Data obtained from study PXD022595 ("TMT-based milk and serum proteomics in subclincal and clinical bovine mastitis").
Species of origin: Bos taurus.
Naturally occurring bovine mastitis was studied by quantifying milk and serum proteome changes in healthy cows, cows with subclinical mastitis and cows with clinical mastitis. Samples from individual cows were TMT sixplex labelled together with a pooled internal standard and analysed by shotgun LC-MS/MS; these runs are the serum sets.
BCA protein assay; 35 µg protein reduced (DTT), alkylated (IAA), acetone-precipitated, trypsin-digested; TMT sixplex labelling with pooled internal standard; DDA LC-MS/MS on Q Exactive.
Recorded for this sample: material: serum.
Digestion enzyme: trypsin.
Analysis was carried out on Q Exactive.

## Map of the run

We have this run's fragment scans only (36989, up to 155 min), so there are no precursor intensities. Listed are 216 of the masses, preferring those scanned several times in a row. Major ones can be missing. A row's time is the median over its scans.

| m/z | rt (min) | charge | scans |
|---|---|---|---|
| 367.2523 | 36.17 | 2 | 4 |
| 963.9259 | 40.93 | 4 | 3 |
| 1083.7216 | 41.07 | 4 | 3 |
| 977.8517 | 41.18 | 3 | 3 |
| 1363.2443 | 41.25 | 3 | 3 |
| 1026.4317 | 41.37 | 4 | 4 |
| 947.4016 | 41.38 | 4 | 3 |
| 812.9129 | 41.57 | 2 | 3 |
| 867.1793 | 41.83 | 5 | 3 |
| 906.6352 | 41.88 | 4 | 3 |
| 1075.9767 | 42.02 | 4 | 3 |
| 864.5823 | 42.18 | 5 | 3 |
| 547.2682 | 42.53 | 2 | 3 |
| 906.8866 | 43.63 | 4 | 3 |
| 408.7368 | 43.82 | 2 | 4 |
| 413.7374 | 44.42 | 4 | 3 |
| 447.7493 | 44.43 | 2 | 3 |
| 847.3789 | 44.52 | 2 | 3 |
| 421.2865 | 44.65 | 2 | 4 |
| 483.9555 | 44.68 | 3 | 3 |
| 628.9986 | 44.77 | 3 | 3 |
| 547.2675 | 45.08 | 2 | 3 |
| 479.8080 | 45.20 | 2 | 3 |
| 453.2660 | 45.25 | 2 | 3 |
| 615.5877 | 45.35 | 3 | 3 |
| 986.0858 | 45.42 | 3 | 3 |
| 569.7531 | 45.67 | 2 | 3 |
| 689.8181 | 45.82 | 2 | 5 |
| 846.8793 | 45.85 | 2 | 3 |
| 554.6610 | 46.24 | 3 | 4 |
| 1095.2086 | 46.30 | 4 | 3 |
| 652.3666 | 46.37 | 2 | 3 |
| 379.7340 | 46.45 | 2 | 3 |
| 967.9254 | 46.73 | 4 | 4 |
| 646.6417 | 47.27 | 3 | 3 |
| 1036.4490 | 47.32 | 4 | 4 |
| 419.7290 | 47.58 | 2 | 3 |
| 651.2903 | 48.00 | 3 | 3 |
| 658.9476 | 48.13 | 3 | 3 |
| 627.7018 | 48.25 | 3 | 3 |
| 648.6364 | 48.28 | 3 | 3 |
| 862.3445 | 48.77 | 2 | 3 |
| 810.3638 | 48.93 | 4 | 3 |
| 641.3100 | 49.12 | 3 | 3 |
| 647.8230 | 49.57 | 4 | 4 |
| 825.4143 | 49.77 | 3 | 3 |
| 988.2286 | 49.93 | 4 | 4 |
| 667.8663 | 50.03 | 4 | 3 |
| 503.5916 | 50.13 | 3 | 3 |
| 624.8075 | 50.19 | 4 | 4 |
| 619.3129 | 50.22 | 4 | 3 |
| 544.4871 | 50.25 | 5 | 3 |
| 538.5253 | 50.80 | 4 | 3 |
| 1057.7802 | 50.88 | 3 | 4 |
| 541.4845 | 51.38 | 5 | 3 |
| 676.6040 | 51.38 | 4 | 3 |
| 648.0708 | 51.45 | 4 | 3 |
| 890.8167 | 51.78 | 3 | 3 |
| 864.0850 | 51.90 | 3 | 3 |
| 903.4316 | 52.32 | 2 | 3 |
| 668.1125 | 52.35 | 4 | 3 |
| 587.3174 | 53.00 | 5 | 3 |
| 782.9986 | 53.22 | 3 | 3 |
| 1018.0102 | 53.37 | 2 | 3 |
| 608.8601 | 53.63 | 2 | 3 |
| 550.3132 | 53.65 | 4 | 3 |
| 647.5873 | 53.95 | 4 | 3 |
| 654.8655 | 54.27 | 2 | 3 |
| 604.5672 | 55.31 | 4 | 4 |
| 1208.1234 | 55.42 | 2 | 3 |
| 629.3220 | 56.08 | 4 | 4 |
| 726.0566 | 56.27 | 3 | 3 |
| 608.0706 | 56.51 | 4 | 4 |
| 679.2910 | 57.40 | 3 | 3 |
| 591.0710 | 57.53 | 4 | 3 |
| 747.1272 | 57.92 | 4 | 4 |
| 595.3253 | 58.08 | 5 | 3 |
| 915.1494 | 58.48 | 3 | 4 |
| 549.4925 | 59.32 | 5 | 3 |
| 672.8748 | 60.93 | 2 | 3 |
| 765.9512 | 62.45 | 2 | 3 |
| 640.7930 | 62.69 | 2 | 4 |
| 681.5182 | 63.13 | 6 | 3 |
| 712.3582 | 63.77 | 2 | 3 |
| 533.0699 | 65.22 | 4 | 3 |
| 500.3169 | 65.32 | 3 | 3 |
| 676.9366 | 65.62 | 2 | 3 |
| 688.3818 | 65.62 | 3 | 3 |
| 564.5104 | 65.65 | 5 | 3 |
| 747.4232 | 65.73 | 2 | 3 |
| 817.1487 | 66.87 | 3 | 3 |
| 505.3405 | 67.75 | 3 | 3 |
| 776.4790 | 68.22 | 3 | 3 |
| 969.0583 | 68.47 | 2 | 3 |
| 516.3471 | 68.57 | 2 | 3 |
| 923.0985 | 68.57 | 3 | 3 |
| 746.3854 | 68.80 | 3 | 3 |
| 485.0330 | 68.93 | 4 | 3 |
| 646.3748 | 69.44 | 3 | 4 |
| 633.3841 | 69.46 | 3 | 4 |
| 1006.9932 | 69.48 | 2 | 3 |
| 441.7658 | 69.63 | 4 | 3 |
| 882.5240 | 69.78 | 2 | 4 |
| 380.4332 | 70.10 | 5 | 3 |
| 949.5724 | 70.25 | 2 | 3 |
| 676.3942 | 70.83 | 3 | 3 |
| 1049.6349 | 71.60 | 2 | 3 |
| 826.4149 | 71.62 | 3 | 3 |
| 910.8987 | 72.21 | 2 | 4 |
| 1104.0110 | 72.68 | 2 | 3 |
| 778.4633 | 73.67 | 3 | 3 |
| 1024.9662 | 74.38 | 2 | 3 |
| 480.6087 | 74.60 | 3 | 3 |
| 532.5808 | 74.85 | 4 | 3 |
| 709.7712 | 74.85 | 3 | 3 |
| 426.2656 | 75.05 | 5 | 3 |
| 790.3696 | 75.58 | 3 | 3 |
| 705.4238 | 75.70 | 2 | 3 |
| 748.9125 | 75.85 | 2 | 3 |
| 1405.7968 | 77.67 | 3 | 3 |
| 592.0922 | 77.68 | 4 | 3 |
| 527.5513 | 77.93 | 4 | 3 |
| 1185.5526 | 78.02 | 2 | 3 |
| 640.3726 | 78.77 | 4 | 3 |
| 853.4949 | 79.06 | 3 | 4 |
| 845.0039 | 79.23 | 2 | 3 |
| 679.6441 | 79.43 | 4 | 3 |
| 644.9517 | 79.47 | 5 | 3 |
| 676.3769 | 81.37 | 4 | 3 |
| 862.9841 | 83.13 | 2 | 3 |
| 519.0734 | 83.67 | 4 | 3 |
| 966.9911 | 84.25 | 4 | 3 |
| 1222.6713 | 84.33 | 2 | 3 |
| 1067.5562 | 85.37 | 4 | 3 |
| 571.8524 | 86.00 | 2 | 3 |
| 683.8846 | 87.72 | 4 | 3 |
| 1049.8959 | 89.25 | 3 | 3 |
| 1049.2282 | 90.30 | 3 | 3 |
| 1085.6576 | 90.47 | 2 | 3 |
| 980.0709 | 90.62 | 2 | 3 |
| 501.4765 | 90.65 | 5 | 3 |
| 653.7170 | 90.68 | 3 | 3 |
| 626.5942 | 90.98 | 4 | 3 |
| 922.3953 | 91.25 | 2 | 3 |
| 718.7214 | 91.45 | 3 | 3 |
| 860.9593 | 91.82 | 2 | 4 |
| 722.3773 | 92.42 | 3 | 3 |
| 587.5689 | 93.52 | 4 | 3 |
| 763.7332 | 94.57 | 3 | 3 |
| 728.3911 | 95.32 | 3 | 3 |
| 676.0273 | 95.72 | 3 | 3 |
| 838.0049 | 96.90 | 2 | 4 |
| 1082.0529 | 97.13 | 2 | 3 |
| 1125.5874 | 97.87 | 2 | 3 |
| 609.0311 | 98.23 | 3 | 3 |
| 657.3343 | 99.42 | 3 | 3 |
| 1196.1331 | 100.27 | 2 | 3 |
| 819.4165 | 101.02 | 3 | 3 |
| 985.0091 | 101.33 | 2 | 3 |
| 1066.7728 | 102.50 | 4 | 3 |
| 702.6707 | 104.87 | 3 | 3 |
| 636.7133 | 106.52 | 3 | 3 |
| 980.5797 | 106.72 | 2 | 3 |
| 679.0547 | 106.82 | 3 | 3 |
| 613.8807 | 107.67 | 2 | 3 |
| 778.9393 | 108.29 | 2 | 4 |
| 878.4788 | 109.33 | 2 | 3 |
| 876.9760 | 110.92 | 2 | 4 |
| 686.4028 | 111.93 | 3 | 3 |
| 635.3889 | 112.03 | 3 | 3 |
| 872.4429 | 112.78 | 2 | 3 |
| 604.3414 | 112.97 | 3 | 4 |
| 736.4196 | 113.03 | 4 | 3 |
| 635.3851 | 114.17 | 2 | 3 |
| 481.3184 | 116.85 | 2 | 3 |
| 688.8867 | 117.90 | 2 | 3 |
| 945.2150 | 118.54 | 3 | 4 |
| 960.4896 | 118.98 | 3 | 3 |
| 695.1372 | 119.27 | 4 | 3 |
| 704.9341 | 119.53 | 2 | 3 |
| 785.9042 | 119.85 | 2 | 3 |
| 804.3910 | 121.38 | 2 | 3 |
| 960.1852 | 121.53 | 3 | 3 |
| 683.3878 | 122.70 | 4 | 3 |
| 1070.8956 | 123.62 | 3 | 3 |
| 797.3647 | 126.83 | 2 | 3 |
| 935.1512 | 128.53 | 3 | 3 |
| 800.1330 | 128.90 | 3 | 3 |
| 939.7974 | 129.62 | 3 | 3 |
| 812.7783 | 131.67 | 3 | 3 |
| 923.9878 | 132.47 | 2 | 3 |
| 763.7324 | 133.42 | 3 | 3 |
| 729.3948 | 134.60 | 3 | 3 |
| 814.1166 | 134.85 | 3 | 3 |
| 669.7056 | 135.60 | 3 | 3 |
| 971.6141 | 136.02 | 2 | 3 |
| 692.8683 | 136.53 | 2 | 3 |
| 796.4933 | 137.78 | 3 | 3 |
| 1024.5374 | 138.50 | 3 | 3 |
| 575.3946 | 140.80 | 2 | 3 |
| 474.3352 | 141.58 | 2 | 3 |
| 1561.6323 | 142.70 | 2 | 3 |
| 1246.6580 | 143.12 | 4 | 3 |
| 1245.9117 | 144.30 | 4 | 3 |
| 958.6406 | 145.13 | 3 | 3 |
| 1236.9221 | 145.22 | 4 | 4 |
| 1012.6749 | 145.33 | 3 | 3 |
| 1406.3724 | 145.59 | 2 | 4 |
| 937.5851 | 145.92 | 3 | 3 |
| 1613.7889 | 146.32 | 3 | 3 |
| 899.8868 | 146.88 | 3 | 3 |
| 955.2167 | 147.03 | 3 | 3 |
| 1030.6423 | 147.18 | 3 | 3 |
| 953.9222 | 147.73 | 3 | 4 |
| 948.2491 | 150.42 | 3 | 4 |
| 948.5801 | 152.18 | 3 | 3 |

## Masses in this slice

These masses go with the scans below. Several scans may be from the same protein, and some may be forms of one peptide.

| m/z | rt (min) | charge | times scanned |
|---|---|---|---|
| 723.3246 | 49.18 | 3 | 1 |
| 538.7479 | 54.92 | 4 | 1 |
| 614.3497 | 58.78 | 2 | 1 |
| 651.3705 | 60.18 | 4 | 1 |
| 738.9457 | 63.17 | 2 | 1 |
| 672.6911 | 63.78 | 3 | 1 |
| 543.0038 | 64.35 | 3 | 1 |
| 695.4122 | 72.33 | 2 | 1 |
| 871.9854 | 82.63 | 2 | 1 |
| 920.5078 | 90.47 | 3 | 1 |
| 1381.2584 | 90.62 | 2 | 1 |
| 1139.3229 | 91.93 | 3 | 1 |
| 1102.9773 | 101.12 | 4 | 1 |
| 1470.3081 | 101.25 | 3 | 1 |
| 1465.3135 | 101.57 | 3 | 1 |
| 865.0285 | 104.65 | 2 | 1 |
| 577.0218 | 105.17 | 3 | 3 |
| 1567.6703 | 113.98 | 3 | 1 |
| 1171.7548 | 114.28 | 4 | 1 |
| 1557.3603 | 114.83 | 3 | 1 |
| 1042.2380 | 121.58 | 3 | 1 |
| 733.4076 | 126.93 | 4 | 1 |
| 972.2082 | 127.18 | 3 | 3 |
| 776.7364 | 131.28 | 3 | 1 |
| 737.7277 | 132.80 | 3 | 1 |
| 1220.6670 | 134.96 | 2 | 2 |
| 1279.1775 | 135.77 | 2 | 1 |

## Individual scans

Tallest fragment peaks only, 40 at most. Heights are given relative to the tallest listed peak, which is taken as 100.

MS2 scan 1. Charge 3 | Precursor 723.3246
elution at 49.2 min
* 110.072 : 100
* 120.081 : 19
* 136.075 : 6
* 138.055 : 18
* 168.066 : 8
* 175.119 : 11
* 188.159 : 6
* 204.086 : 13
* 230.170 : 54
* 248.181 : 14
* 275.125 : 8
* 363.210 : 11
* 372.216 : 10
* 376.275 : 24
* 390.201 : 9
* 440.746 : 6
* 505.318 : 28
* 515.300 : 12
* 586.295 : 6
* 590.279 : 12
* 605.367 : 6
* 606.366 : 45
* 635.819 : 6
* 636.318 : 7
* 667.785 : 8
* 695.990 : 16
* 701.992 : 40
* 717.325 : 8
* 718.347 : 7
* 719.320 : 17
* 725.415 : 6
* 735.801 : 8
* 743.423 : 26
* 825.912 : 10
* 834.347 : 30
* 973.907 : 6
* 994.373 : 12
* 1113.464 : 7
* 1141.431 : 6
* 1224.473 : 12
Fragment matches: 376.275 -> y1 +K(tmt), 505.318 -> y2 +E, 606.366 -> y3 +T, 743.423 -> y4 +H, 372.216 -> y4++, 440.746 -> y5++ +H, 390.201 -> b1 +(tmt)-C(cam), 590.279 -> b3 +AE, 719.320 -> b4 +E, 834.347 -> b5 +N(deam), 994.373 -> b6 +C(cam), 725.415 -> y4-H2O, 363.210 -> y4-H2O++, 701.992 -> precursor-CH4SO+++, 717.325 -> precursor-H2O+++, 275.125 -> int(HH), 110.072 -> imm(H), 120.081 -> imm(F), 230.170 -> whole tag
Leading candidate: (tmt)-C(cam)AEEN(deam)C(cam)FM(ox)HHTEK(tmt) - very high, 98%
Protein: Complement C3 (C3, Q2UVX4)

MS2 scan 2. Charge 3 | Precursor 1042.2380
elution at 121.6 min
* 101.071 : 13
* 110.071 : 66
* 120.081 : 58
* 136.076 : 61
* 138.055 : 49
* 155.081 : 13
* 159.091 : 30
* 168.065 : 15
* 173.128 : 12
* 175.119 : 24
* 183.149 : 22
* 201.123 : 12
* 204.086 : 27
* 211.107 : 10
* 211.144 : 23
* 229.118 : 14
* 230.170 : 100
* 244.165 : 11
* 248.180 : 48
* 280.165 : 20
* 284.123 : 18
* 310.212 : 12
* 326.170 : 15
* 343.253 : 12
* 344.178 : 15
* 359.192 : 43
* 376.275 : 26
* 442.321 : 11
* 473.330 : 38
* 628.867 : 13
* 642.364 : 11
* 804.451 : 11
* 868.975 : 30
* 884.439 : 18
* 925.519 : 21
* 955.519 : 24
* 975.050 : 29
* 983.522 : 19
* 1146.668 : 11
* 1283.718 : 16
Fragment matches: 175.119 -> y1 +R, 628.867 -> b7++, 120.081 -> imm(F), 230.170 -> whole tag
Leading candidate: (tmt)-NPNK(tmt)NVMFSPLSVSMALAFLSLGAR at M+2 - very low, 25%; or (tmt)-N(deam)PNK(tmt)NVMFSPLSVSMALAFLSLGAR at M+1 - very low, 15%; or (tmt)-NPN(deam)K(tmt)NVMFSPLSVSMALAFLSLGAR at M+1 - very low, 10%; or (tmt)-NPNK(tmt)N(deam)VMFSPLSVSMALAFLSLGAR at M+1 - very low, 10%; or anything else - low, 40%
Protein: Serpin A3-3 (SERPINA3-3, Q3ZEJ6) (or a close relative), if the peptide is right

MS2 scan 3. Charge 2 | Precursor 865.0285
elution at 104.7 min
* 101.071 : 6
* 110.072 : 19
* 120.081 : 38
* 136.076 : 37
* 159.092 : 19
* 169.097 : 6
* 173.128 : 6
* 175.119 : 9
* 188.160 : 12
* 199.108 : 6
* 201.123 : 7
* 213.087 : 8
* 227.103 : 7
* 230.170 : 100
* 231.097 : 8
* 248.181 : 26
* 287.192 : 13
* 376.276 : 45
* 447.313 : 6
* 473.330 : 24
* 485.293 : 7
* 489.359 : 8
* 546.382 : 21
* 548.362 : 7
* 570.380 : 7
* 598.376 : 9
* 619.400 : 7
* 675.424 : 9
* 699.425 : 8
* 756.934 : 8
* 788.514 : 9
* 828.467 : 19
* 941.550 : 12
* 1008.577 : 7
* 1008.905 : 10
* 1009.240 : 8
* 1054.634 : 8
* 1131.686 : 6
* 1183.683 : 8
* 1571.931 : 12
Fragment matches: 376.276 -> y1 +K(tmt), 489.359 -> y2 +L, 546.382 -> y3 +G, 675.424 -> y4 +E, 788.514 -> y5 +L, 1131.686 -> y8 +TEI, 287.192 -> b1 +(tmt)-G, 485.293 -> b3 +PT, 598.376 -> b4 +L, 699.425 -> b5 +T, 828.467 -> b6 +E, 941.550 -> b7 +I, 1054.634 -> b8 +L, 1183.683 -> b9 +E, 570.380 -> a4, 230.170 -> whole tag
Leading candidate: (tmt)-GPTLTEILEGLK(tmt) - very high, 99%
Protein: Serpin A3-3 (SERPINA3-3, Q3ZEJ6) (or a close relative)

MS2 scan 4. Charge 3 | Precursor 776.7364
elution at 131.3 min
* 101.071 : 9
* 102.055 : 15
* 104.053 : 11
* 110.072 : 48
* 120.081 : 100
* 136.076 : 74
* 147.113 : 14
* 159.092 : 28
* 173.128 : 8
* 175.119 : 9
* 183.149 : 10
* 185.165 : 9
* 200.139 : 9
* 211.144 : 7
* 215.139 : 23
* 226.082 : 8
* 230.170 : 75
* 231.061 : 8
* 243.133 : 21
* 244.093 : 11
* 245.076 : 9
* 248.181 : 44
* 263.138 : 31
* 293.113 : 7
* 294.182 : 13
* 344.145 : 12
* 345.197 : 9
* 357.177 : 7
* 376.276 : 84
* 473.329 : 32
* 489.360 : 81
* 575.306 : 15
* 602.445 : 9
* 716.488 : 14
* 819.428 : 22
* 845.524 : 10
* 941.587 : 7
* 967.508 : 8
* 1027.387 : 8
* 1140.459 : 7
Fragment matches: 376.276 -> y1 +K(tmt), 489.360 -> y2 +I, 602.445 -> y3 +I, 716.488 -> y4 +N, 845.524 -> y5 +E, 243.133 -> b2 +LE, 1027.387 -> b8, 1140.459 -> b9 +I, 941.587 -> y6-NH3, 215.139 -> a2, 226.082 -> int(EN-H2O), 231.061 -> int(DD), 244.093 -> int(EN), 245.076 -> int(ED), 293.113 -> int(EY), 357.177 -> int(IEN), 102.055 -> imm(E), 104.053 -> imm(M), 120.081 -> imm(F), 136.076 -> imm(Y), 230.170 -> whole tag
Leading candidate: LEDDFDEYIMVIENIIK(tmt) - very high, 99%
Protein: Complement C3 (C3, Q2UVX4)

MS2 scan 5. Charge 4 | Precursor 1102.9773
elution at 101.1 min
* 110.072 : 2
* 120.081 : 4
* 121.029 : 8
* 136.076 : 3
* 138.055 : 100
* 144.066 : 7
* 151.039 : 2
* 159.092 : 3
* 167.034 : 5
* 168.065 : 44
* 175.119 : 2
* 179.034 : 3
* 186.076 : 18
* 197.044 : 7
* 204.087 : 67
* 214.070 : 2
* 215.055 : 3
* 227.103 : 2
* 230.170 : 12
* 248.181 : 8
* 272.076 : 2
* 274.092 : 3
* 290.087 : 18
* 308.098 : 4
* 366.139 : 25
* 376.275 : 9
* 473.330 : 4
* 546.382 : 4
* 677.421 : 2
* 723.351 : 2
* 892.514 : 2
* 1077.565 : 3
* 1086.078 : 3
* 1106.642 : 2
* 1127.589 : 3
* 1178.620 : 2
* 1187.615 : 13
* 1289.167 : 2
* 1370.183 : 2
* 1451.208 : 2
Fragment matches: 376.275 -> y1 +K(tmt), 546.382 -> y3 +GI, 677.421 -> y4 +M, 892.514 -> y6 +SQ, 1106.642 -> y8 +TL, 723.351 -> b4, 138.055 -> HexNAc fragment, 144.066 -> HexNAc fragment, 168.065 -> HexNAc-2H2O, 186.076 -> HexNAc-H2O, 204.087 -> HexNAc, 290.087 -> NeuGc-H2O, 308.098 -> NeuGc, 366.139 -> HexHexNAc, 1086.078 -> Y0++, 1187.615 -> Y1++, 1370.183 -> Y3++, 1451.208 -> Y4++, 136.076 -> imm(Y), 230.170 -> whole tag
Leading candidate: (tmt)-SNYELN(HexNAc4Hex5NeuGc2)DTLSQMGIK(tmt) at M+1 - high, 90%
Protein: Serpin A3-3 (SERPINA3-3, Q3ZEJ6) (or a close relative)

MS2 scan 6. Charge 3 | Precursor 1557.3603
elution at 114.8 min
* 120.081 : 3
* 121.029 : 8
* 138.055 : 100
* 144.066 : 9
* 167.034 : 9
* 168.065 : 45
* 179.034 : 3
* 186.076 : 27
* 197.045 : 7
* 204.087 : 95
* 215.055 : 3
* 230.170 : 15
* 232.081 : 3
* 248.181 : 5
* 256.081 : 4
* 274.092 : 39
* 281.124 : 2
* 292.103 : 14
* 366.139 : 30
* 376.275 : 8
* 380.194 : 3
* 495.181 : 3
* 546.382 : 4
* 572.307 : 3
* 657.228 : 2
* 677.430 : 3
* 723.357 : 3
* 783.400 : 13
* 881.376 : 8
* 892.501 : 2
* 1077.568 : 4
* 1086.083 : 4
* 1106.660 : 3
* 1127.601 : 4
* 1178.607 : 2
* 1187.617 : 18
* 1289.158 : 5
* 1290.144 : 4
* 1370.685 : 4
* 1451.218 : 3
Fragment matches: 376.275 -> y1 +K(tmt), 546.382 -> y3 +GI, 677.430 -> y4 +M, 892.501 -> y6 +SQ, 1106.660 -> y8 +TL, 723.357 -> b4, 138.055 -> HexNAc fragment, 144.066 -> HexNAc fragment, 168.065 -> HexNAc-2H2O, 186.076 -> HexNAc-H2O, 204.087 -> HexNAc, 366.139 -> HexHexNAc, 1086.083 -> Y0++, 1187.617 -> Y1++, 1289.158 -> Y2++, 1451.218 -> Y4++, 230.170 -> whole tag
Leading candidate: (tmt)-SNYELNDTLSQMGIK(tmt) carrying about 2499 Da of N-glycan of unsettled composition - high, 90%
Protein: Serpin A3-3 (SERPINA3-3, Q3ZEJ6) (or a close relative)

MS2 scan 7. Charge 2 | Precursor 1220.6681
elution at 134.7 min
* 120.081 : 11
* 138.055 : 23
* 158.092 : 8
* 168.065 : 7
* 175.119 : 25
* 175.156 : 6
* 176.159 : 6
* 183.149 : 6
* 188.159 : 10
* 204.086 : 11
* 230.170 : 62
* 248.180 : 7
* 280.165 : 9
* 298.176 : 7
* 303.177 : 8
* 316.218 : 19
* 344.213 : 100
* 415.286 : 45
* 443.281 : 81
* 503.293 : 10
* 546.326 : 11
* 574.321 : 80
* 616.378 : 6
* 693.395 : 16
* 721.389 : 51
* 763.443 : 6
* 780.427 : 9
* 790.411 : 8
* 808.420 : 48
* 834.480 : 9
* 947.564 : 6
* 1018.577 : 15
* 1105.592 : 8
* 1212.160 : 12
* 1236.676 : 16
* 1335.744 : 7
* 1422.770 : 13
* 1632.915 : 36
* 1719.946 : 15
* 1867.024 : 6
Fragment matches: 175.119 -> y1 +R, 303.177 -> y3 +GA, 503.293 -> y5 +SL, 616.378 -> y6 +L, 763.443 -> y7 +F, 834.480 -> y8 +A, 947.564 -> y9 +L, 1236.676 -> y12 +SMA, 1335.744 -> y13 +V, 1422.770 -> y14 +S, 1632.915 -> y16 +PL, 1719.946 -> y17 +S, 1867.024 -> y18 +F, 344.213 -> b1 +(tmt)-N, 443.281 -> b2 +V, 574.321 -> b3 +M, 721.389 -> b4 +F, 808.420 -> b5 +S, 1105.592 -> b8 +PLS, 158.092 -> y1-NH3, 790.411 -> b5-H2O, 316.218 -> a1, 415.286 -> a2, 546.326 -> a3, 693.395 -> a4, 780.427 -> a5, 1212.160 -> precursor-NH3++, 280.165 -> int(SPL-H2O), 298.176 -> int(SPL), 120.081 -> imm(F), 230.170 -> whole tag
Leading candidate: (tmt)-NVMFSPLSVSMALAFLSLGAR - very high, 99%
Protein: Serpin A3-3 (SERPINA3-3, Q3ZEJ6) (or a close relative)

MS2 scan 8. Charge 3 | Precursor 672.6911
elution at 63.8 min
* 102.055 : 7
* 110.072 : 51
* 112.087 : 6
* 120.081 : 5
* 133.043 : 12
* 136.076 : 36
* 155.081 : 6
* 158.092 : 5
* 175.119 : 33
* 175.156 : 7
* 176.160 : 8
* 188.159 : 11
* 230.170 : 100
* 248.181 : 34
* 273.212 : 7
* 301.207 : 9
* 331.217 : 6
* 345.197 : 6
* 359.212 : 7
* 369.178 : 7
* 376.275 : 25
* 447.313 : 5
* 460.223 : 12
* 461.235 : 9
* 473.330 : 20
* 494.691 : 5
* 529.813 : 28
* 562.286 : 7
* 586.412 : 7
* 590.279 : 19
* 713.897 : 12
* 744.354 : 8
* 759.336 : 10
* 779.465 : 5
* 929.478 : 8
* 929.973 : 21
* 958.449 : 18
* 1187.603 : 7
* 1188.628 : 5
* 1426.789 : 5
Fragment matches: 175.119 -> y1 +R, 529.813 -> y6++, 1426.789 -> y10, 713.897 -> y10++, 301.207 -> b1 +(tmt)-A, 461.235 -> b2 +C(cam), 590.279 -> b3 +E, 744.354 -> b5 +PG, 958.449 -> b7 +VD, 158.092 -> y1-NH3, 779.465 -> y4-NH3, 273.212 -> a1, 562.286 -> a3, 369.178 -> int(PGVD), 102.055 -> imm(E), 112.087 -> imm(R-NH3), 133.043 -> imm(C(cam)), 136.076 -> imm(Y), 230.170 -> whole tag
Leading candidate: (tmt)-AC(cam)EPGVDYVYK(tmt)TR - very high, 99%
Protein: Complement C3 (C3, Q2UVX4)

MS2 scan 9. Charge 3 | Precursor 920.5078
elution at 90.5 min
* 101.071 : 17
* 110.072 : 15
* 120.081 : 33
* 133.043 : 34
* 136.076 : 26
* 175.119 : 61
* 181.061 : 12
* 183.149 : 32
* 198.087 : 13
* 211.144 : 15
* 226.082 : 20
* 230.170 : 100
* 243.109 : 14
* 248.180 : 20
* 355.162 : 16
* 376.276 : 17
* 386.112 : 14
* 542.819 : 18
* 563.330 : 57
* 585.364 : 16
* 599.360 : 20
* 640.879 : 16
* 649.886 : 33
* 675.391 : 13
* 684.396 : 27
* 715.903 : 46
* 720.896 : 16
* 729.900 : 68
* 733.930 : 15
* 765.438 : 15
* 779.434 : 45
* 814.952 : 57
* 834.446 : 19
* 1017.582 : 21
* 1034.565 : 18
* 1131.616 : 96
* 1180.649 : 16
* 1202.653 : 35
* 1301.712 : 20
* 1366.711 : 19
Fragment matches: 175.119 -> y1 +R, 563.330 -> y4 +FQL, 834.446 -> y7 +GVD, 1034.565 -> y9 +LS, 1131.616 -> y10 +P, 1202.653 -> y11 +A, 1301.712 -> y12 +V, 542.819 -> b9++, 599.360 -> b10++ +L, 649.886 -> b11++ +T, 729.900 -> b12++ +C(cam), 779.434 -> b13++ +V, 814.952 -> b14++ +A, 640.879 -> b11-H2O++, 720.896 -> b12-H2O++, 183.149 -> int(PL-CO), 211.144 -> int(PL), 101.071 -> imm(Q), 120.081 -> imm(F), 133.043 -> imm(C(cam)), 230.170 -> whole tag
Leading candidate: (tmt)-VLRPGSSASLTC(cam)VAPLSGVDFQLR - high, 90%
Protein: Alpha-1B-glycoprotein (A1BG, Q2KJF1)

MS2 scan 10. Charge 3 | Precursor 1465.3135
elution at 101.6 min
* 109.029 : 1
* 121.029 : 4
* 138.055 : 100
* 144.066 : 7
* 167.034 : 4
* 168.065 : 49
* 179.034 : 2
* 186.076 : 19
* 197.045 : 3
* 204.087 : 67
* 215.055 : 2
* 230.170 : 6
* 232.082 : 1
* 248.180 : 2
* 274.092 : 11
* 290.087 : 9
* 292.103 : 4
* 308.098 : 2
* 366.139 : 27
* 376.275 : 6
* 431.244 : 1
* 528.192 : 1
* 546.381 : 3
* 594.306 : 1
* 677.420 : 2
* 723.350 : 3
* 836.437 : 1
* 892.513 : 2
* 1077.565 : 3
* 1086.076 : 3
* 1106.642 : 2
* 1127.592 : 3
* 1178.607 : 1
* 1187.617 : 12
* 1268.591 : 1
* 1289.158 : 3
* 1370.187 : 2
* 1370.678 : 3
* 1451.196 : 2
Fragment matches: 376.275 -> y1 +K(tmt), 546.381 -> y3 +GI, 677.420 -> y4 +M, 892.513 -> y6 +SQ, 1106.642 -> y8 +TL, 431.244 -> b2 +(tmt)-SN, 594.306 -> b3 +Y, 723.350 -> b4 +E, 836.437 -> b5 +L, 138.055 -> HexNAc fragment, 144.066 -> HexNAc fragment, 168.065 -> HexNAc-2H2O, 186.076 -> HexNAc-H2O, 204.087 -> HexNAc, 274.092 -> NeuAc-H2O, 290.087 -> NeuGc-H2O, 292.103 -> NeuAc, 308.098 -> NeuGc, 366.139 -> HexHexNAc, 528.192 -> Hex2HexNAc, 1086.076 -> Y0++, 1187.617 -> Y1++, 1289.158 -> Y2++, 1370.187 -> Y3++, 1451.196 -> Y4++, 230.170 -> whole tag, 1370.678 -> Y3++ iso1
Leading candidate: (tmt)-SNYELN(HexNAc4Hex5NeuAc1NeuGc1)DTLSQMGIK(tmt) at M+2 - high, 90%
Protein: Serpin A3-3 (SERPINA3-3, Q3ZEJ6) (or a close relative)

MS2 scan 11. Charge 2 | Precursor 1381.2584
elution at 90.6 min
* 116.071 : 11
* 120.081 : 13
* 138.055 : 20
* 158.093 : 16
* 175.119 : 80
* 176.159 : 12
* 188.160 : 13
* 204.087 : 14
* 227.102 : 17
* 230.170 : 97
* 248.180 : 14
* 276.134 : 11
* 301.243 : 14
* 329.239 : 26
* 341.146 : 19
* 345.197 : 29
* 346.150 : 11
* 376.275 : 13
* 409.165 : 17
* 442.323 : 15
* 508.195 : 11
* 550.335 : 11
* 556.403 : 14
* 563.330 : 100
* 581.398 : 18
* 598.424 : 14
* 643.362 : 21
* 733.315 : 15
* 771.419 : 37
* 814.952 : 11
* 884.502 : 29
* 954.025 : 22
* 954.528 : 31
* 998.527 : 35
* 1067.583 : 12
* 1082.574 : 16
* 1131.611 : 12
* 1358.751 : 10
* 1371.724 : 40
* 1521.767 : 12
Fragment matches: 175.119 -> y1 +R, 563.330 -> y4 +FQL, 1131.611 -> y10, 329.239 -> b1 +(tmt)-V, 442.323 -> b2 +L, 598.424 -> b3 +R, 814.952 -> b14++, 158.093 -> y1-NH3, 581.398 -> b3-NH3, 954.528 -> b17-H2O++, 301.243 -> a1, 276.134 -> int(FQ), 120.081 -> imm(F), 230.170 -> whole tag
Leading candidate: (tmt)-VLRPGSSASLTC(cam)VAPLSGVDFQLR at M+2 - high, 90%
Protein: Alpha-1B-glycoprotein (A1BG, Q2KJF1)

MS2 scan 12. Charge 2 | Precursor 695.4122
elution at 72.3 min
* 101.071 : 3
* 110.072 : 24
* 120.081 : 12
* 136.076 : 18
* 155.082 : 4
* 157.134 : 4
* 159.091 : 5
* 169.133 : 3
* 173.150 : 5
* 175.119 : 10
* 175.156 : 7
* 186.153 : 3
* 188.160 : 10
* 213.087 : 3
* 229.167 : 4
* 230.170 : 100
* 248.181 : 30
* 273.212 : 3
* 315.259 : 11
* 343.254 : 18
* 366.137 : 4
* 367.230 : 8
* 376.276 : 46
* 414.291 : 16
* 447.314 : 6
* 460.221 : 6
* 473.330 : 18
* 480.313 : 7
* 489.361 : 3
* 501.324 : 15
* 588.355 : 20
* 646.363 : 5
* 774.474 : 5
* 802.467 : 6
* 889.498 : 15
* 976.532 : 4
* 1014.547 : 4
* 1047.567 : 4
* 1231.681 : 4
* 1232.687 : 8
Fragment matches: 376.276 -> y1 +K(tmt), 588.355 -> y3 +PD, 889.498 -> y6 +PGF, 976.532 -> y7 +S, 1047.567 -> y8 +A, 343.254 -> b1 +(tmt)-L, 414.291 -> b2 +A, 501.324 -> b3 +S, 802.467 -> b6 +PGF, 1014.547 -> b8 +PD, 315.259 -> a1, 473.330 -> a3, 774.474 -> a6, 120.081 -> imm(F), 230.170 -> whole tag
Leading candidate: (tmt)-LASPGFPDK(tmt) - very high, 99%
Protein: Complement C1s subcomponent (MASP2, E1BJ49)

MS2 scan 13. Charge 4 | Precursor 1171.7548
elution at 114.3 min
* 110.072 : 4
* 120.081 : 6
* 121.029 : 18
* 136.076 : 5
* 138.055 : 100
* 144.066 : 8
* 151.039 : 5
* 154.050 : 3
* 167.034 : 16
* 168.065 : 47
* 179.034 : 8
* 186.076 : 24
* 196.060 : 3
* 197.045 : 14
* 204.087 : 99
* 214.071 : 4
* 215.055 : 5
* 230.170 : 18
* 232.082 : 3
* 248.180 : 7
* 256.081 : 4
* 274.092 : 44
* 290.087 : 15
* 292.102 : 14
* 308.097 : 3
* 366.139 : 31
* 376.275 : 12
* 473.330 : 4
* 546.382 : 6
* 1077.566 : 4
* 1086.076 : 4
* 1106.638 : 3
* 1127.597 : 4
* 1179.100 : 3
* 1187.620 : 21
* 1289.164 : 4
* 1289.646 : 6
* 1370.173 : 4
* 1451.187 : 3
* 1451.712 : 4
Fragment matches: 376.275 -> y1 +K(tmt), 546.382 -> y3 +GI, 1106.638 -> y8, 138.055 -> HexNAc fragment, 144.066 -> HexNAc fragment, 168.065 -> HexNAc-2H2O, 186.076 -> HexNAc-H2O, 204.087 -> HexNAc, 274.092 -> NeuAc-H2O, 290.087 -> NeuGc-H2O, 292.102 -> NeuAc, 308.097 -> NeuGc, 366.139 -> HexHexNAc, 1086.076 -> Y0++, 1187.620 -> Y1++, 1289.164 -> Y2++, 1370.173 -> Y3++, 1451.187 -> Y4++, 136.076 -> imm(Y), 230.170 -> whole tag
Leading candidate: (tmt)-SNYELN(HexNAc4Hex5NeuAc2NeuGc1)DTLSQMGIK(tmt) at M+1 - high, 90%
Protein: Serpin A3-3 (SERPINA3-3, Q3ZEJ6) (or a close relative)

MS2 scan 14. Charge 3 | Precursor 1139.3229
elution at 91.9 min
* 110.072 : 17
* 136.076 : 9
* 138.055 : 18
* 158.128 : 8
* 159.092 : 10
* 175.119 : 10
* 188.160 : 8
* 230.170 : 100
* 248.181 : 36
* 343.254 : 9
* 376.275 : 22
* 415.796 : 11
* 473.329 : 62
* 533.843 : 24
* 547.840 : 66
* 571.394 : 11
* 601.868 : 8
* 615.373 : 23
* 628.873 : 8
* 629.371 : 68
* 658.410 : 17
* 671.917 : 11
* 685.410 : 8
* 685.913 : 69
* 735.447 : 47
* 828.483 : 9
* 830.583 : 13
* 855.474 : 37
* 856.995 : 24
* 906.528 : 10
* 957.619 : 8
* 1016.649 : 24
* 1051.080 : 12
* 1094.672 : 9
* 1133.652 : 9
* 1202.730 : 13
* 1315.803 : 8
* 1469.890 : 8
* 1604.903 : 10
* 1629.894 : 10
Fragment matches: 376.275 -> y1 +K(tmt), 473.329 -> y2 +P, 830.583 -> y3 +K(tmt), 415.796 -> y3++, 1016.649 -> y5 +GE, 1202.730 -> y6 +W, 601.868 -> y6++, 1315.803 -> y7 +L, 658.410 -> y7++, 1604.903 -> y10 +SSD, 343.254 -> b1 +(tmt)-L, 957.619 -> b5, 1094.672 -> b6 +H, 547.840 -> b6++, 629.371 -> b7++ +Y, 685.913 -> b8++ +L, 1469.890 -> b9 +V, 735.447 -> b9++, 828.483 -> b10++ +W, 856.995 -> b11++ +G, 906.528 -> b12++ +V, 1051.080 -> b15++ +SSD, 1133.652 -> precursor-NH3+++, 110.072 -> imm(H), 136.076 -> imm(Y), 159.092 -> imm(W), 230.170 -> whole tag
Leading candidate: (tmt)-LK(tmt)EGAHYLVWGVSSDLWGEK(tmt)PK(tmt) - very high, 99%
Protein: Complement C3 (C3, Q2UVX4)

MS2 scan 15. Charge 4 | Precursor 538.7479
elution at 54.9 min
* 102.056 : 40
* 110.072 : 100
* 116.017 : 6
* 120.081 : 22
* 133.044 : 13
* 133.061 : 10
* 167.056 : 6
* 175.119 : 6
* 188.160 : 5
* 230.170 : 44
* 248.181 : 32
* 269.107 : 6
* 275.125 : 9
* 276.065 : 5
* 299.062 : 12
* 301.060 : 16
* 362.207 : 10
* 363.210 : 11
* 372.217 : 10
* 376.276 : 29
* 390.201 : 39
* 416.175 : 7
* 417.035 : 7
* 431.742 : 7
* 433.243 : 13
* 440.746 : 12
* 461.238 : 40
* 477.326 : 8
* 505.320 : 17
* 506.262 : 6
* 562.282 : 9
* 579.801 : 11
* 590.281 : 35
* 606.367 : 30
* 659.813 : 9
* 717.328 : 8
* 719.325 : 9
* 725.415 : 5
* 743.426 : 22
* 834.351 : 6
Relative to scan 1, the neutral mass is about 15.99 Da lighter. The peaks in common include that scan's b4, b5, y1, y2, y3, y4, y4++ and y5++.
Fragment matches: 376.276 -> y1 +K(tmt), 505.320 -> y2 +E, 606.367 -> y3 +T, 743.426 -> y4 +H, 372.217 -> y4++, 440.746 -> y5++ +H, 506.262 -> y6++ +M, 579.801 -> y7++ +F, 659.813 -> y8++ +C(cam), 717.328 -> y9++ +N(deam), 390.201 -> b1 +(tmt)-C(cam), 461.238 -> b2 +A, 590.281 -> b3 +E, 719.325 -> b4 +E, 834.351 -> b5 +N(deam), 725.415 -> y4-H2O, 363.210 -> y4-H2O++, 431.742 -> y5-H2O++, 362.207 -> a1, 433.243 -> a2, 562.282 -> a3, 269.107 -> int(MH), 275.125 -> int(HH), 276.065 -> int(N(deam)C(cam)), 416.175 -> int(FMH), 102.056 -> imm(E), 110.072 -> imm(H), 120.081 -> imm(F), 133.044 -> imm(C(cam)), 230.170 -> whole tag
Leading candidate: (tmt)-C(cam)AEEN(deam)C(cam)FMHHTEK(tmt) - very high, 99%
Protein: Complement C3 (C3, Q2UVX4)

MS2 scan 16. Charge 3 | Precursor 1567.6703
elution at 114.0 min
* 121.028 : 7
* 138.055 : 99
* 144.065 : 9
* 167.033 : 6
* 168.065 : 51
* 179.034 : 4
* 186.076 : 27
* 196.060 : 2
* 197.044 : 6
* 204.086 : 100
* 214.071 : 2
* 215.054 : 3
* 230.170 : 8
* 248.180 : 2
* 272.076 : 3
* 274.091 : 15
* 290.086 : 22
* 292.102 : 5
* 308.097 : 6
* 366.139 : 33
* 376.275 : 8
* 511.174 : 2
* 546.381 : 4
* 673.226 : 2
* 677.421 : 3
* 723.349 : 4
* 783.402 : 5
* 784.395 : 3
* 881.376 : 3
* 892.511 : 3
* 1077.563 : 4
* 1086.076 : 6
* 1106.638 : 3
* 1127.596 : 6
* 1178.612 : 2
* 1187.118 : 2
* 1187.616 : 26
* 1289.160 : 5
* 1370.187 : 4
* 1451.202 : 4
Fragment matches: 376.275 -> y1 +K(tmt), 546.381 -> y3 +GI, 677.421 -> y4 +M, 892.511 -> y6 +SQ, 1106.638 -> y8 +TL, 723.349 -> b4, 138.055 -> HexNAc fragment, 144.065 -> HexNAc fragment, 168.065 -> HexNAc-2H2O, 186.076 -> HexNAc-H2O, 204.086 -> HexNAc, 274.091 -> NeuAc-H2O, 290.086 -> NeuGc-H2O, 292.102 -> NeuAc, 308.097 -> NeuGc, 366.139 -> HexHexNAc, 1086.076 -> Y0++, 1187.616 -> Y1++, 1289.160 -> Y2++, 1370.187 -> Y3++, 1451.202 -> Y4++, 230.170 -> whole tag
Leading candidate: (tmt)-SNYELN(HexNAc4Hex5NeuAc1NeuGc2)DTLSQMGIK(tmt) at M+2 - high, 90%
Protein: Serpin A3-3 (SERPINA3-3, Q3ZEJ6) (or a close relative)

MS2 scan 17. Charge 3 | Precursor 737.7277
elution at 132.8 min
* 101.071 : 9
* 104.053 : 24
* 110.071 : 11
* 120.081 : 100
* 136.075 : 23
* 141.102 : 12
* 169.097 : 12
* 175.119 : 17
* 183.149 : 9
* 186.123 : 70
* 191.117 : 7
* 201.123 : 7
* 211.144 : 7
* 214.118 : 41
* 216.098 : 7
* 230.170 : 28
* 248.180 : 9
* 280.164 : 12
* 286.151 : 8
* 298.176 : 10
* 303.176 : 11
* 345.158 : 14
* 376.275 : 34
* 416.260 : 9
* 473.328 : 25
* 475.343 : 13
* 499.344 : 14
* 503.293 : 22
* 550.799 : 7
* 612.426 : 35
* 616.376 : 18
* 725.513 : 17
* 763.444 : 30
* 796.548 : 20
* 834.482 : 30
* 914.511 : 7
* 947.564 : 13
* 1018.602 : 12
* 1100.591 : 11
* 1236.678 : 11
Against scan 7, the neutral mass is about 229.16 Da lighter. Shared peaks include scan 7's y1, y3, y5, y6, y7, y8, y9 and y12. Shifted by that mass: scan 7's b2 to 214.118, b3 to 345.158.
Fragment matches: 175.119 -> y1 +R, 303.176 -> y3 +GA, 416.260 -> y4 +L, 503.293 -> y5 +S, 616.376 -> y6 +L, 763.444 -> y7 +F, 834.482 -> y8 +A, 947.564 -> y9 +L, 1018.602 -> y10 +A, 1236.678 -> y12 +SM, 214.118 -> b2 +NV, 345.158 -> b3 +M, 286.151 -> y3-NH3, 186.123 -> a2, 183.149 -> int(PL-CO), 201.123 -> int(LS), 211.144 -> int(PL), 280.164 -> int(SPL-H2O), 298.176 -> int(SPL), 104.053 -> imm(M), 120.081 -> imm(F)
Leading candidate: NVMFSPLSVSMALAFLSLGAR - very high, 99%
Protein: Serpin A3-3 (SERPINA3-3, Q3ZEJ6) (or a close relative)

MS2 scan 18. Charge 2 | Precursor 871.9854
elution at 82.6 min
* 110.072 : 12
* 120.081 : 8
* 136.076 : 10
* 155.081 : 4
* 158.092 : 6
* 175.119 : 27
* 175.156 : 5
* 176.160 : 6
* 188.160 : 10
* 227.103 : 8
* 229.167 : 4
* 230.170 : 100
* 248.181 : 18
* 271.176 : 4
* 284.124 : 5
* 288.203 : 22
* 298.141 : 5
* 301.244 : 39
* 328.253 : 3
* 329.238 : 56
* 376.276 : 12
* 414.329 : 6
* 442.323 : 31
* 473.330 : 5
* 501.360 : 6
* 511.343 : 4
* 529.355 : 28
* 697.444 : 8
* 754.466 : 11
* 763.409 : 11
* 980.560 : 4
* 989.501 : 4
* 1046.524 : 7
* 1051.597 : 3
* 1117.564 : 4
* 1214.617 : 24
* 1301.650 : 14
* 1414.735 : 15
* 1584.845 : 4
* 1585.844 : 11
Fragment matches: 175.119 -> y1 +R, 288.203 -> y2 +L, 763.409 -> y6, 989.501 -> y8 +PE, 1046.524 -> y9 +G, 1117.564 -> y10 +A, 1214.617 -> y11 +P, 1301.650 -> y12 +S, 1414.735 -> y13 +L, 329.238 -> b1 +(tmt)-V, 442.323 -> b2 +L, 529.355 -> b3 +S, 697.444 -> b5 +PA, 754.466 -> b6 +G, 980.560 -> b8 +PE, 1051.597 -> b9 +A, 158.092 -> y1-NH3, 271.176 -> y2-NH3, 511.343 -> b3-H2O, 301.244 -> a1, 414.329 -> a2, 501.360 -> a3, 155.081 -> int(GP), 227.103 -> int(PE), 284.124 -> int(GPE), 298.141 -> int(PEA), 120.081 -> imm(F), 230.170 -> whole tag
Leading candidate: (tmt)-VLSPAGPEAQFELR - very high, 99%
Protein: Alpha-1B-glycoprotein (A1BG, Q2KJF1)

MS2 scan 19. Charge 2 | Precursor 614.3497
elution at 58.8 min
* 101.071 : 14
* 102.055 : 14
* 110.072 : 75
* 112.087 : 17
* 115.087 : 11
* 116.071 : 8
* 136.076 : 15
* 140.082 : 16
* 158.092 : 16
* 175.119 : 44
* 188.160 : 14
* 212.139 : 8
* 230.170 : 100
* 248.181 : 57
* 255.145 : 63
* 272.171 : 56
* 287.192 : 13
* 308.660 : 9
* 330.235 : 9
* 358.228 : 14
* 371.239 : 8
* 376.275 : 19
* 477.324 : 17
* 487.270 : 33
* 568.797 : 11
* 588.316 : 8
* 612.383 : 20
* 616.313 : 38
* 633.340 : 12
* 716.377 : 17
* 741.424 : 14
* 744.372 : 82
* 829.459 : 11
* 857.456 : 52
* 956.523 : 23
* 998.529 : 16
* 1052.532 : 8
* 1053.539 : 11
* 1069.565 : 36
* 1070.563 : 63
Fragment matches: 175.119 -> y1 +R, 272.171 -> y2 +P, 371.239 -> y3 +V, 612.383 -> y5 +QL, 741.424 -> y6 +E, 287.192 -> b1 +(tmt)-G, 358.228 -> b2 +A, 487.270 -> b3 +E, 616.313 -> b4 +E, 744.372 -> b5 +Q, 857.456 -> b6 +L, 956.523 -> b7 +V, 158.092 -> y1-NH3, 255.145 -> y2-NH3, 330.235 -> a2, 588.316 -> a4, 716.377 -> a5, 829.459 -> a6, 101.071 -> imm(Q), 102.055 -> imm(E), 112.087 -> imm(R-NH3), 230.170 -> whole tag
Leading candidate: (tmt)-GAEEQLVPR - very high, 99%
Protein: Alpha-1B-glycoprotein (A1BG, Q2KJF1)

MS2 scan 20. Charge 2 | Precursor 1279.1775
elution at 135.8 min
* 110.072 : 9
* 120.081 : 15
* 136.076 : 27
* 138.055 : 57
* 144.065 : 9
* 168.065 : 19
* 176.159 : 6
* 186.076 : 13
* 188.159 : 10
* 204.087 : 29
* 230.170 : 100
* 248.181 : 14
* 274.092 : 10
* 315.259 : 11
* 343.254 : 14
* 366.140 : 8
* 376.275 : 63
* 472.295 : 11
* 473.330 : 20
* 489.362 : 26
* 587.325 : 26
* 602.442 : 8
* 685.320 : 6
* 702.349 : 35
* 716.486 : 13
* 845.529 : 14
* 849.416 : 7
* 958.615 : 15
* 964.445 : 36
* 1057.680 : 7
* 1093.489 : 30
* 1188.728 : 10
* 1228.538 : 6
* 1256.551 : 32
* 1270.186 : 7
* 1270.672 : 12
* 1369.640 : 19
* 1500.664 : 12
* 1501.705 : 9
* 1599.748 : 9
Compared with scan 4, this peptide measures about 229.15 Da heavier. Recurring here: that scan's y1, y2, y3, y4 and y5. Shifted by that mass: that scan's b2 to 472.295, b8 to 1256.551, b9 to 1369.640.
Fragment matches: 376.275 -> y1 +K(tmt), 489.362 -> y2 +I, 602.442 -> y3 +I, 716.486 -> y4 +N, 845.529 -> y5 +E, 958.615 -> y6 +I, 1057.680 -> y7 +V, 1188.728 -> y8 +M, 343.254 -> b1 +(tmt)-L, 472.295 -> b2 +E, 587.325 -> b3 +D, 702.349 -> b4 +D, 849.416 -> b5 +F, 964.445 -> b6 +D, 1093.489 -> b7 +E, 1256.551 -> b8 +Y, 1369.640 -> b9 +I, 1500.664 -> b10 +M, 1599.748 -> b11 +V, 315.259 -> a1, 1270.186 -> precursor-H2O++, 1270.672 -> precursor-NH3++, 120.081 -> imm(F), 136.076 -> imm(Y), 230.170 -> whole tag
Leading candidate: (tmt)-LEDDFDEYIMVIENIIK(tmt) - very high, 99%
Protein: Complement C3 (C3, Q2UVX4)

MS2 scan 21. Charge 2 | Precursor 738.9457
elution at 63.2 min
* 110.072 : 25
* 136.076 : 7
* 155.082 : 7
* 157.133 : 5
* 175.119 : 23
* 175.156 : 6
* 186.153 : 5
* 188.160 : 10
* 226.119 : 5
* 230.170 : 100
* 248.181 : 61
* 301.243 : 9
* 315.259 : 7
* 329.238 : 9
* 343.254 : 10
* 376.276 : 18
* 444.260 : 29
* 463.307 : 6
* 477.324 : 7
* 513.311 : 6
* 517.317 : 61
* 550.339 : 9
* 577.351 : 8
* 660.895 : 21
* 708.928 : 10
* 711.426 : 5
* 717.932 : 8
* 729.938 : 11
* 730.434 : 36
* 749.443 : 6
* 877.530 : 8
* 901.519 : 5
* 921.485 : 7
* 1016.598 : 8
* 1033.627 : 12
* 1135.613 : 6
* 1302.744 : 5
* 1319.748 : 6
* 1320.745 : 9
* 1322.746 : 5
Fragment matches: 175.119 -> y1 +R, 513.311 -> y4 +PQL, 1033.627 -> y9, 517.317 -> y9++, 329.238 -> b1 +(tmt)-V, 711.426 -> b5, 749.443 -> y6-NH3, 1016.598 -> y9-NH3, 301.243 -> a1, 729.938 -> precursor-H2O++, 730.434 -> precursor-NH3++, 230.170 -> whole tag
Leading candidate: (tmt)-VDGPLPRPQLR - very high, 99%
Protein: Alpha-1B-glycoprotein (A1BG, Q2KJF1)

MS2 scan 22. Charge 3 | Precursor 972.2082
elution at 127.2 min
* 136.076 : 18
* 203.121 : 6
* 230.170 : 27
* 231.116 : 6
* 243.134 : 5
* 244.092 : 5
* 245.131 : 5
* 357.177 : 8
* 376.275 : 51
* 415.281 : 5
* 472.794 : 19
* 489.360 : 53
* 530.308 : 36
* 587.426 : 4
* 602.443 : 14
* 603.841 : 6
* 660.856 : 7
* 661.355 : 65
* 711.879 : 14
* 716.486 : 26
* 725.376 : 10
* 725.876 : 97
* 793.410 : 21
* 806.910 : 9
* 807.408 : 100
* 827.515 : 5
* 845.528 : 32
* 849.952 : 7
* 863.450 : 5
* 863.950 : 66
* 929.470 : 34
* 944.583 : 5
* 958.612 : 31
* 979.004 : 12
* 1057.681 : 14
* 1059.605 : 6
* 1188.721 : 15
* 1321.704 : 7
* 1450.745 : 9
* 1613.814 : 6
Against scan 20, this peptide measures about 357.26 Da heavier. Recurring here: scan 20's y1, y2, y3, y4, y5, y6, y7 and y8. Moved by the same mass: that scan's b3 to 944.583 (b4 here), b4 to 1059.605 (b5 here), b6 to 1321.704 (b7 here), b7 to 1450.745 (b8 here), b8 to 1613.814 (b9 here).
Fragment matches: 376.275 -> y1 +K(tmt), 489.360 -> y2 +I, 602.443 -> y3 +I, 716.486 -> y4 +N, 845.528 -> y5 +E, 958.612 -> y6 +I, 1057.681 -> y7 +V, 1188.721 -> y8 +M, 587.426 -> b1 +(tmt)-K(tmt), 415.281 -> b3++ +LE, 944.583 -> b4 +D, 472.794 -> b4++, 1059.605 -> b5 +D, 530.308 -> b5++, 603.841 -> b6++ +F, 1321.704 -> b7 +D, 661.355 -> b7++, 1450.745 -> b8 +E, 725.876 -> b8++, 1613.814 -> b9 +Y, 807.408 -> b9++, 863.950 -> b10++ +I, 929.470 -> b11++ +M, 979.004 -> b12++ +V, 827.515 -> y5-H2O, 203.121 -> int(MV-CO), 231.116 -> int(MV), 243.134 -> int(LE), 244.092 -> int(EN), 245.131 -> int(IM), 357.177 -> int(IEN), 136.076 -> imm(Y), 230.170 -> whole tag
Leading candidate: (tmt)-K(tmt)LEDDFDEYIMVIENIIK(tmt) - very high, 99%
Protein: Complement C3 (C3, Q2UVX4)

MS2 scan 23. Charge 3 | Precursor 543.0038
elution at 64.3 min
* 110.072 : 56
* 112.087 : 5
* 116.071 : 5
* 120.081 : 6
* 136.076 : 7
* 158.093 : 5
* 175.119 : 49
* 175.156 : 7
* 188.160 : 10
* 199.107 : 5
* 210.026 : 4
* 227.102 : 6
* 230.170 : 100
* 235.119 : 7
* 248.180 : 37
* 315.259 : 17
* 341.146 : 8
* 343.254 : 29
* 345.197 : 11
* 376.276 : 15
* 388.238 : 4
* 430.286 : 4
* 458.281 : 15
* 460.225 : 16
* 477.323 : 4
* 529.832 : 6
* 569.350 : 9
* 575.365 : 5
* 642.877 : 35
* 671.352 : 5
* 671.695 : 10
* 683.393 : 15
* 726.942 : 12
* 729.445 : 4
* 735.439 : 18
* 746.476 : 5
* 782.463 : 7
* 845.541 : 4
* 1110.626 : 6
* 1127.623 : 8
Fragment matches: 175.119 -> y1 +R, 746.476 -> y4 +VK(tmt)D, 845.541 -> y5 +V, 529.832 -> y7++ +NV, 642.877 -> y9++ +PE, 343.254 -> b1 +(tmt)-L, 569.350 -> b3 +PE, 683.393 -> b4 +N, 782.463 -> b5 +V, 726.942 -> b9++, 158.093 -> y1-NH3, 729.445 -> y4-NH3, 315.259 -> a1, 341.146 -> int(PEN), 112.087 -> imm(R-NH3), 230.170 -> whole tag
Leading candidate: (tmt)-LPENVVVK(tmt)DR - very high, 99%
Protein: Serpin A3-3 (SERPINA3-3, Q3ZEJ6) (or a close relative)

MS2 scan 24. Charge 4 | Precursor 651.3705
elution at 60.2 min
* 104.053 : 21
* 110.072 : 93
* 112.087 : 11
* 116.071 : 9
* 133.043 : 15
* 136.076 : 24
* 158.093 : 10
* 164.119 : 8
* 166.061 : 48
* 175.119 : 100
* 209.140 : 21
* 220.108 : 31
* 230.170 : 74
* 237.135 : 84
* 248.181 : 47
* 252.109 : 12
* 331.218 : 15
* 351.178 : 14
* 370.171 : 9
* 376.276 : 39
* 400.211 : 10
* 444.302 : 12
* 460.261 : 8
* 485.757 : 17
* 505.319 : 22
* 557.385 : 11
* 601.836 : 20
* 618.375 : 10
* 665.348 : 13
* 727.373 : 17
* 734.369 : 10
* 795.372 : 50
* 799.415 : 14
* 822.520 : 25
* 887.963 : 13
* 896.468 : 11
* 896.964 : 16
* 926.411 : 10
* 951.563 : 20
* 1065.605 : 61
Fragment matches: none made
Leading candidate: unidentified

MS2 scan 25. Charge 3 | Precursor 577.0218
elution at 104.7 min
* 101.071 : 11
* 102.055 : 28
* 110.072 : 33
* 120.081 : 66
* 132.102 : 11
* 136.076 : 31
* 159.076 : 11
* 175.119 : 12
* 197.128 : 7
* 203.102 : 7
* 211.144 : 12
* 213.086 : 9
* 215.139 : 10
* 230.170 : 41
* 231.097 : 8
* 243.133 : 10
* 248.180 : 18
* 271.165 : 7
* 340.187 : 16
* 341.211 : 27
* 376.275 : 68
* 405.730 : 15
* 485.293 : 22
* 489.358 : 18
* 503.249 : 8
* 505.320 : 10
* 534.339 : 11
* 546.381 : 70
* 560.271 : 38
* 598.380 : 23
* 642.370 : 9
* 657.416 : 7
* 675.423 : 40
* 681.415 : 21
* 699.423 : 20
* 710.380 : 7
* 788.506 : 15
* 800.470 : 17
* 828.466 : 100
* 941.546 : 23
The same neutral mass as scan 3, at another charge and at about the same time. Shared peaks include scan 3's b5, b6, b7, y1, y2, y3, y4 and y5.
Fragment matches: 376.275 -> y1 +K(tmt), 489.358 -> y2 +L, 546.381 -> y3 +G, 675.423 -> y4 +E, 788.506 -> y5 +L, 485.293 -> b3 +(tmt)-GPT, 598.380 -> b4 +L, 699.423 -> b5 +T, 828.466 -> b6 +E, 941.546 -> b7 +I, 657.416 -> y4-H2O, 681.415 -> b5-H2O, 800.470 -> a6, 197.128 -> int(TL-H2O), 203.102 -> int(TE-CO), 213.086 -> int(TE-H2O), 215.139 -> int(TL), 231.097 -> int(TE), 243.133 -> int(EI), 102.055 -> imm(E), 230.170 -> whole tag
Leading candidate: (tmt)-GPTLTEILEGLK(tmt) - very high, 99%
Protein: Serpin A3-3 (SERPINA3-3, Q3ZEJ6) (or a close relative)

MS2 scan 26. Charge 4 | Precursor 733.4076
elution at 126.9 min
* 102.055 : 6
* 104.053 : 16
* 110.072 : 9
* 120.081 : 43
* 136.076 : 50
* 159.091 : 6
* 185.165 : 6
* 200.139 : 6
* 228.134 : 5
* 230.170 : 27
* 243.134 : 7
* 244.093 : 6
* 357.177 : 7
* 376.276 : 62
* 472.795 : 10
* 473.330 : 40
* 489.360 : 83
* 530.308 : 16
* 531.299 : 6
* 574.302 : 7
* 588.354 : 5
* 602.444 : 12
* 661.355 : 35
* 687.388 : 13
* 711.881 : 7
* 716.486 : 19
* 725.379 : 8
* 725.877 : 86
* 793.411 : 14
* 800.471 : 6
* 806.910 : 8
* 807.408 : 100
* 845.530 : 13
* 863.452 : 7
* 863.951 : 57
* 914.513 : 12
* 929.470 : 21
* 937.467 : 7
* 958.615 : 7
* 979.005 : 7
Relative to scan 22, this peptide measures about 16.00 Da heavier. The peaks in common include that scan's b9++, b10++, y1, y2, y3, y4, y5 and y6. Shifted by that mass, divided by the ion's charge: scan 22's b11++ to 937.467.
Fragment matches: 376.276 -> y1 +K(tmt), 489.360 -> y2 +I, 602.444 -> y3 +I, 716.486 -> y4 +N, 845.530 -> y5 +E, 958.615 -> y6 +I, 472.795 -> b4++, 530.308 -> b5++ +D, 661.355 -> b7++ +FD, 725.877 -> b8++ +E, 807.408 -> b9++ +Y, 863.951 -> b10++ +I, 937.467 -> b11++ +M(ox), 200.139 -> int(NI-CO), 228.134 -> int(NI), 243.134 -> int(LE), 244.093 -> int(EN), 357.177 -> int(IEN), 102.055 -> imm(E), 104.053 -> imm(M), 120.081 -> imm(F), 136.076 -> imm(Y), 230.170 -> whole tag
Leading candidate: (tmt)-K(tmt)LEDDFDEYIM(ox)VIENIIK(tmt) - very high, 99%
Protein: Complement C3 (C3, Q2UVX4)

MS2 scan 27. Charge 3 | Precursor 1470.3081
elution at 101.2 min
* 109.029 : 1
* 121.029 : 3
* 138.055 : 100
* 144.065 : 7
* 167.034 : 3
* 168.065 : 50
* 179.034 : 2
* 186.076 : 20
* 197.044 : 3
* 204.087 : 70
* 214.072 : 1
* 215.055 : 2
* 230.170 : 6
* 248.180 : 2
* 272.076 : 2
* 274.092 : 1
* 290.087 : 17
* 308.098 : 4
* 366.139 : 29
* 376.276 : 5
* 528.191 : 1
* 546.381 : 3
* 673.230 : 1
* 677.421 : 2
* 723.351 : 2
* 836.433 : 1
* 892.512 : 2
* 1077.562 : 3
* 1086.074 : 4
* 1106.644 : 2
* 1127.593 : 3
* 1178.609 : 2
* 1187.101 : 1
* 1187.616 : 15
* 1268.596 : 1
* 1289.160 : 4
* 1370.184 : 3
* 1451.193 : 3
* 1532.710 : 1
Fragment matches: 376.276 -> y1 +K(tmt), 546.381 -> y3 +GI, 677.421 -> y4 +M, 892.512 -> y6 +SQ, 1106.644 -> y8 +TL, 723.351 -> b4, 836.433 -> b5 +L, 138.055 -> HexNAc fragment, 144.065 -> HexNAc fragment, 168.065 -> HexNAc-2H2O, 186.076 -> HexNAc-H2O, 204.087 -> HexNAc, 290.087 -> NeuGc-H2O, 308.098 -> NeuGc, 366.139 -> HexHexNAc, 528.191 -> Hex2HexNAc, 1086.074 -> Y0++, 1187.616 -> Y1++, 1289.160 -> Y2++, 1370.184 -> Y3++, 1451.193 -> Y4++, 230.170 -> whole tag
Leading candidate: (tmt)-SNYELN(HexNAc4Hex5NeuGc2)DTLSQMGIK(tmt) at M+1 - high, 90%
Protein: Serpin A3-3 (SERPINA3-3, Q3ZEJ6) (or a close relative)

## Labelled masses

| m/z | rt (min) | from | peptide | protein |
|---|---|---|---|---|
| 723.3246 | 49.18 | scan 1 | (tmt)-C(cam)AEEN(deam)C(cam)FM(ox)HHTEK(tmt) | C3 |
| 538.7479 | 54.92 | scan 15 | (tmt)-C(cam)AEEN(deam)C(cam)FMHHTEK(tmt) | C3 |
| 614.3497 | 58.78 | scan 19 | (tmt)-GAEEQLVPR | A1BG |
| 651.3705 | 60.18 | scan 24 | not assigned | - |
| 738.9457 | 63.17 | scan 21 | (tmt)-VDGPLPRPQLR | A1BG |
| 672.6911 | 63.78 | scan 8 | (tmt)-AC(cam)EPGVDYVYK(tmt)TR | C3 |
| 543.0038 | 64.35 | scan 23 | (tmt)-LPENVVVK(tmt)DR | SERPINA3-3 (or a close relative) |
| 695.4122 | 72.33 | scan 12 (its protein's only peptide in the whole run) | (tmt)-LASPGFPDK(tmt) | MASP2 (rests on one peptide) |
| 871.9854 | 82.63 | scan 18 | (tmt)-VLSPAGPEAQFELR | A1BG |
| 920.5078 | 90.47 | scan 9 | (tmt)-VLRPGSSASLTC(cam)VAPLSGVDFQLR | A1BG |
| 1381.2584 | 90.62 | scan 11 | (tmt)-VLRPGSSASLTC(cam)VAPLSGVDFQLR at M+2 | A1BG |
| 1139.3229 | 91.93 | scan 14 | (tmt)-LK(tmt)EGAHYLVWGVSSDLWGEK(tmt)PK(tmt) | C3 |
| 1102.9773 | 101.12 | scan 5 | (tmt)-SNYELN(HexNAc4Hex5NeuGc2)DTLSQMGIK(tmt) at M+1 | SERPINA3-3 (or a close relative) |
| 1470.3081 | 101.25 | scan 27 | (tmt)-SNYELN(HexNAc4Hex5NeuGc2)DTLSQMGIK(tmt) at M+1 | SERPINA3-3 (or a close relative) |
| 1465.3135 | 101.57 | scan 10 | (tmt)-SNYELN(HexNAc4Hex5NeuAc1NeuGc1)DTLSQMGIK(tmt) at M+2 | SERPINA3-3 (or a close relative) |
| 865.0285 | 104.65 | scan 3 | (tmt)-GPTLTEILEGLK(tmt) | SERPINA3-3 (or a close relative) |
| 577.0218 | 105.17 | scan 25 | (tmt)-GPTLTEILEGLK(tmt) | SERPINA3-3 (or a close relative) |
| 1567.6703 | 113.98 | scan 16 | (tmt)-SNYELN(HexNAc4Hex5NeuAc1NeuGc2)DTLSQMGIK(tmt) at M+2 | SERPINA3-3 (or a close relative) |
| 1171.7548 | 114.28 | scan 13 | (tmt)-SNYELN(HexNAc4Hex5NeuAc2NeuGc1)DTLSQMGIK(tmt) at M+1 | SERPINA3-3 (or a close relative) |
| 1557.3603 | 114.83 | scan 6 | (tmt)-SNYELNDTLSQMGIK(tmt), glycosylated (about 2499 Da of glycan, composition uncertain) | SERPINA3-3 (or a close relative) |
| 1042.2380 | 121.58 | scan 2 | (tmt)-NPNK(tmt)NVMFSPLSVSMALAFLSLGAR at M+2 (only a guess) | SERPINA3-3 (or a close relative), if the peptide is right |
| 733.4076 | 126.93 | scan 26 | (tmt)-K(tmt)LEDDFDEYIM(ox)VIENIIK(tmt) | C3 |
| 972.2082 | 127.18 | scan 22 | (tmt)-K(tmt)LEDDFDEYIMVIENIIK(tmt) | C3 |
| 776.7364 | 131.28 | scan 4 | LEDDFDEYIMVIENIIK(tmt) | C3 |
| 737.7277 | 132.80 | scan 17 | NVMFSPLSVSMALAFLSLGAR | SERPINA3-3 (or a close relative) |
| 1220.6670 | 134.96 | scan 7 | (tmt)-NVMFSPLSVSMALAFLSLGAR | SERPINA3-3 (or a close relative) |
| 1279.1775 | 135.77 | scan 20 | (tmt)-LEDDFDEYIMVIENIIK(tmt) | C3 |

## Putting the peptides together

- Scans 1, 4, 8, 14, 15, 20, 22 and 26: 5 peptides of Complement C3 (C3, Q2UVX4). These scans cover residues 1511-1523, 1534-1546, 1551-1568 and 1594-1615 of its 1661 residues.
- Scans 3, 5, 6, 7, 10, 13, 16, 17, 23, 25 and 27: 4 peptides of Serpin A3-3 (SERPINA3-3, Q3ZEJ6). These scans cover residues 25-34, 66-98 and 313-327 of its 411 residues. Each could also come from a close relative. Scan 2 may belong here too.
- Scans 9, 11, 18, 19 and 21: 4 peptides of Alpha-1B-glycoprotein (A1BG, Q2KJF1). These scans cover residues 224-247, 249-257, 357-370 and 404-414 of its 503 residues.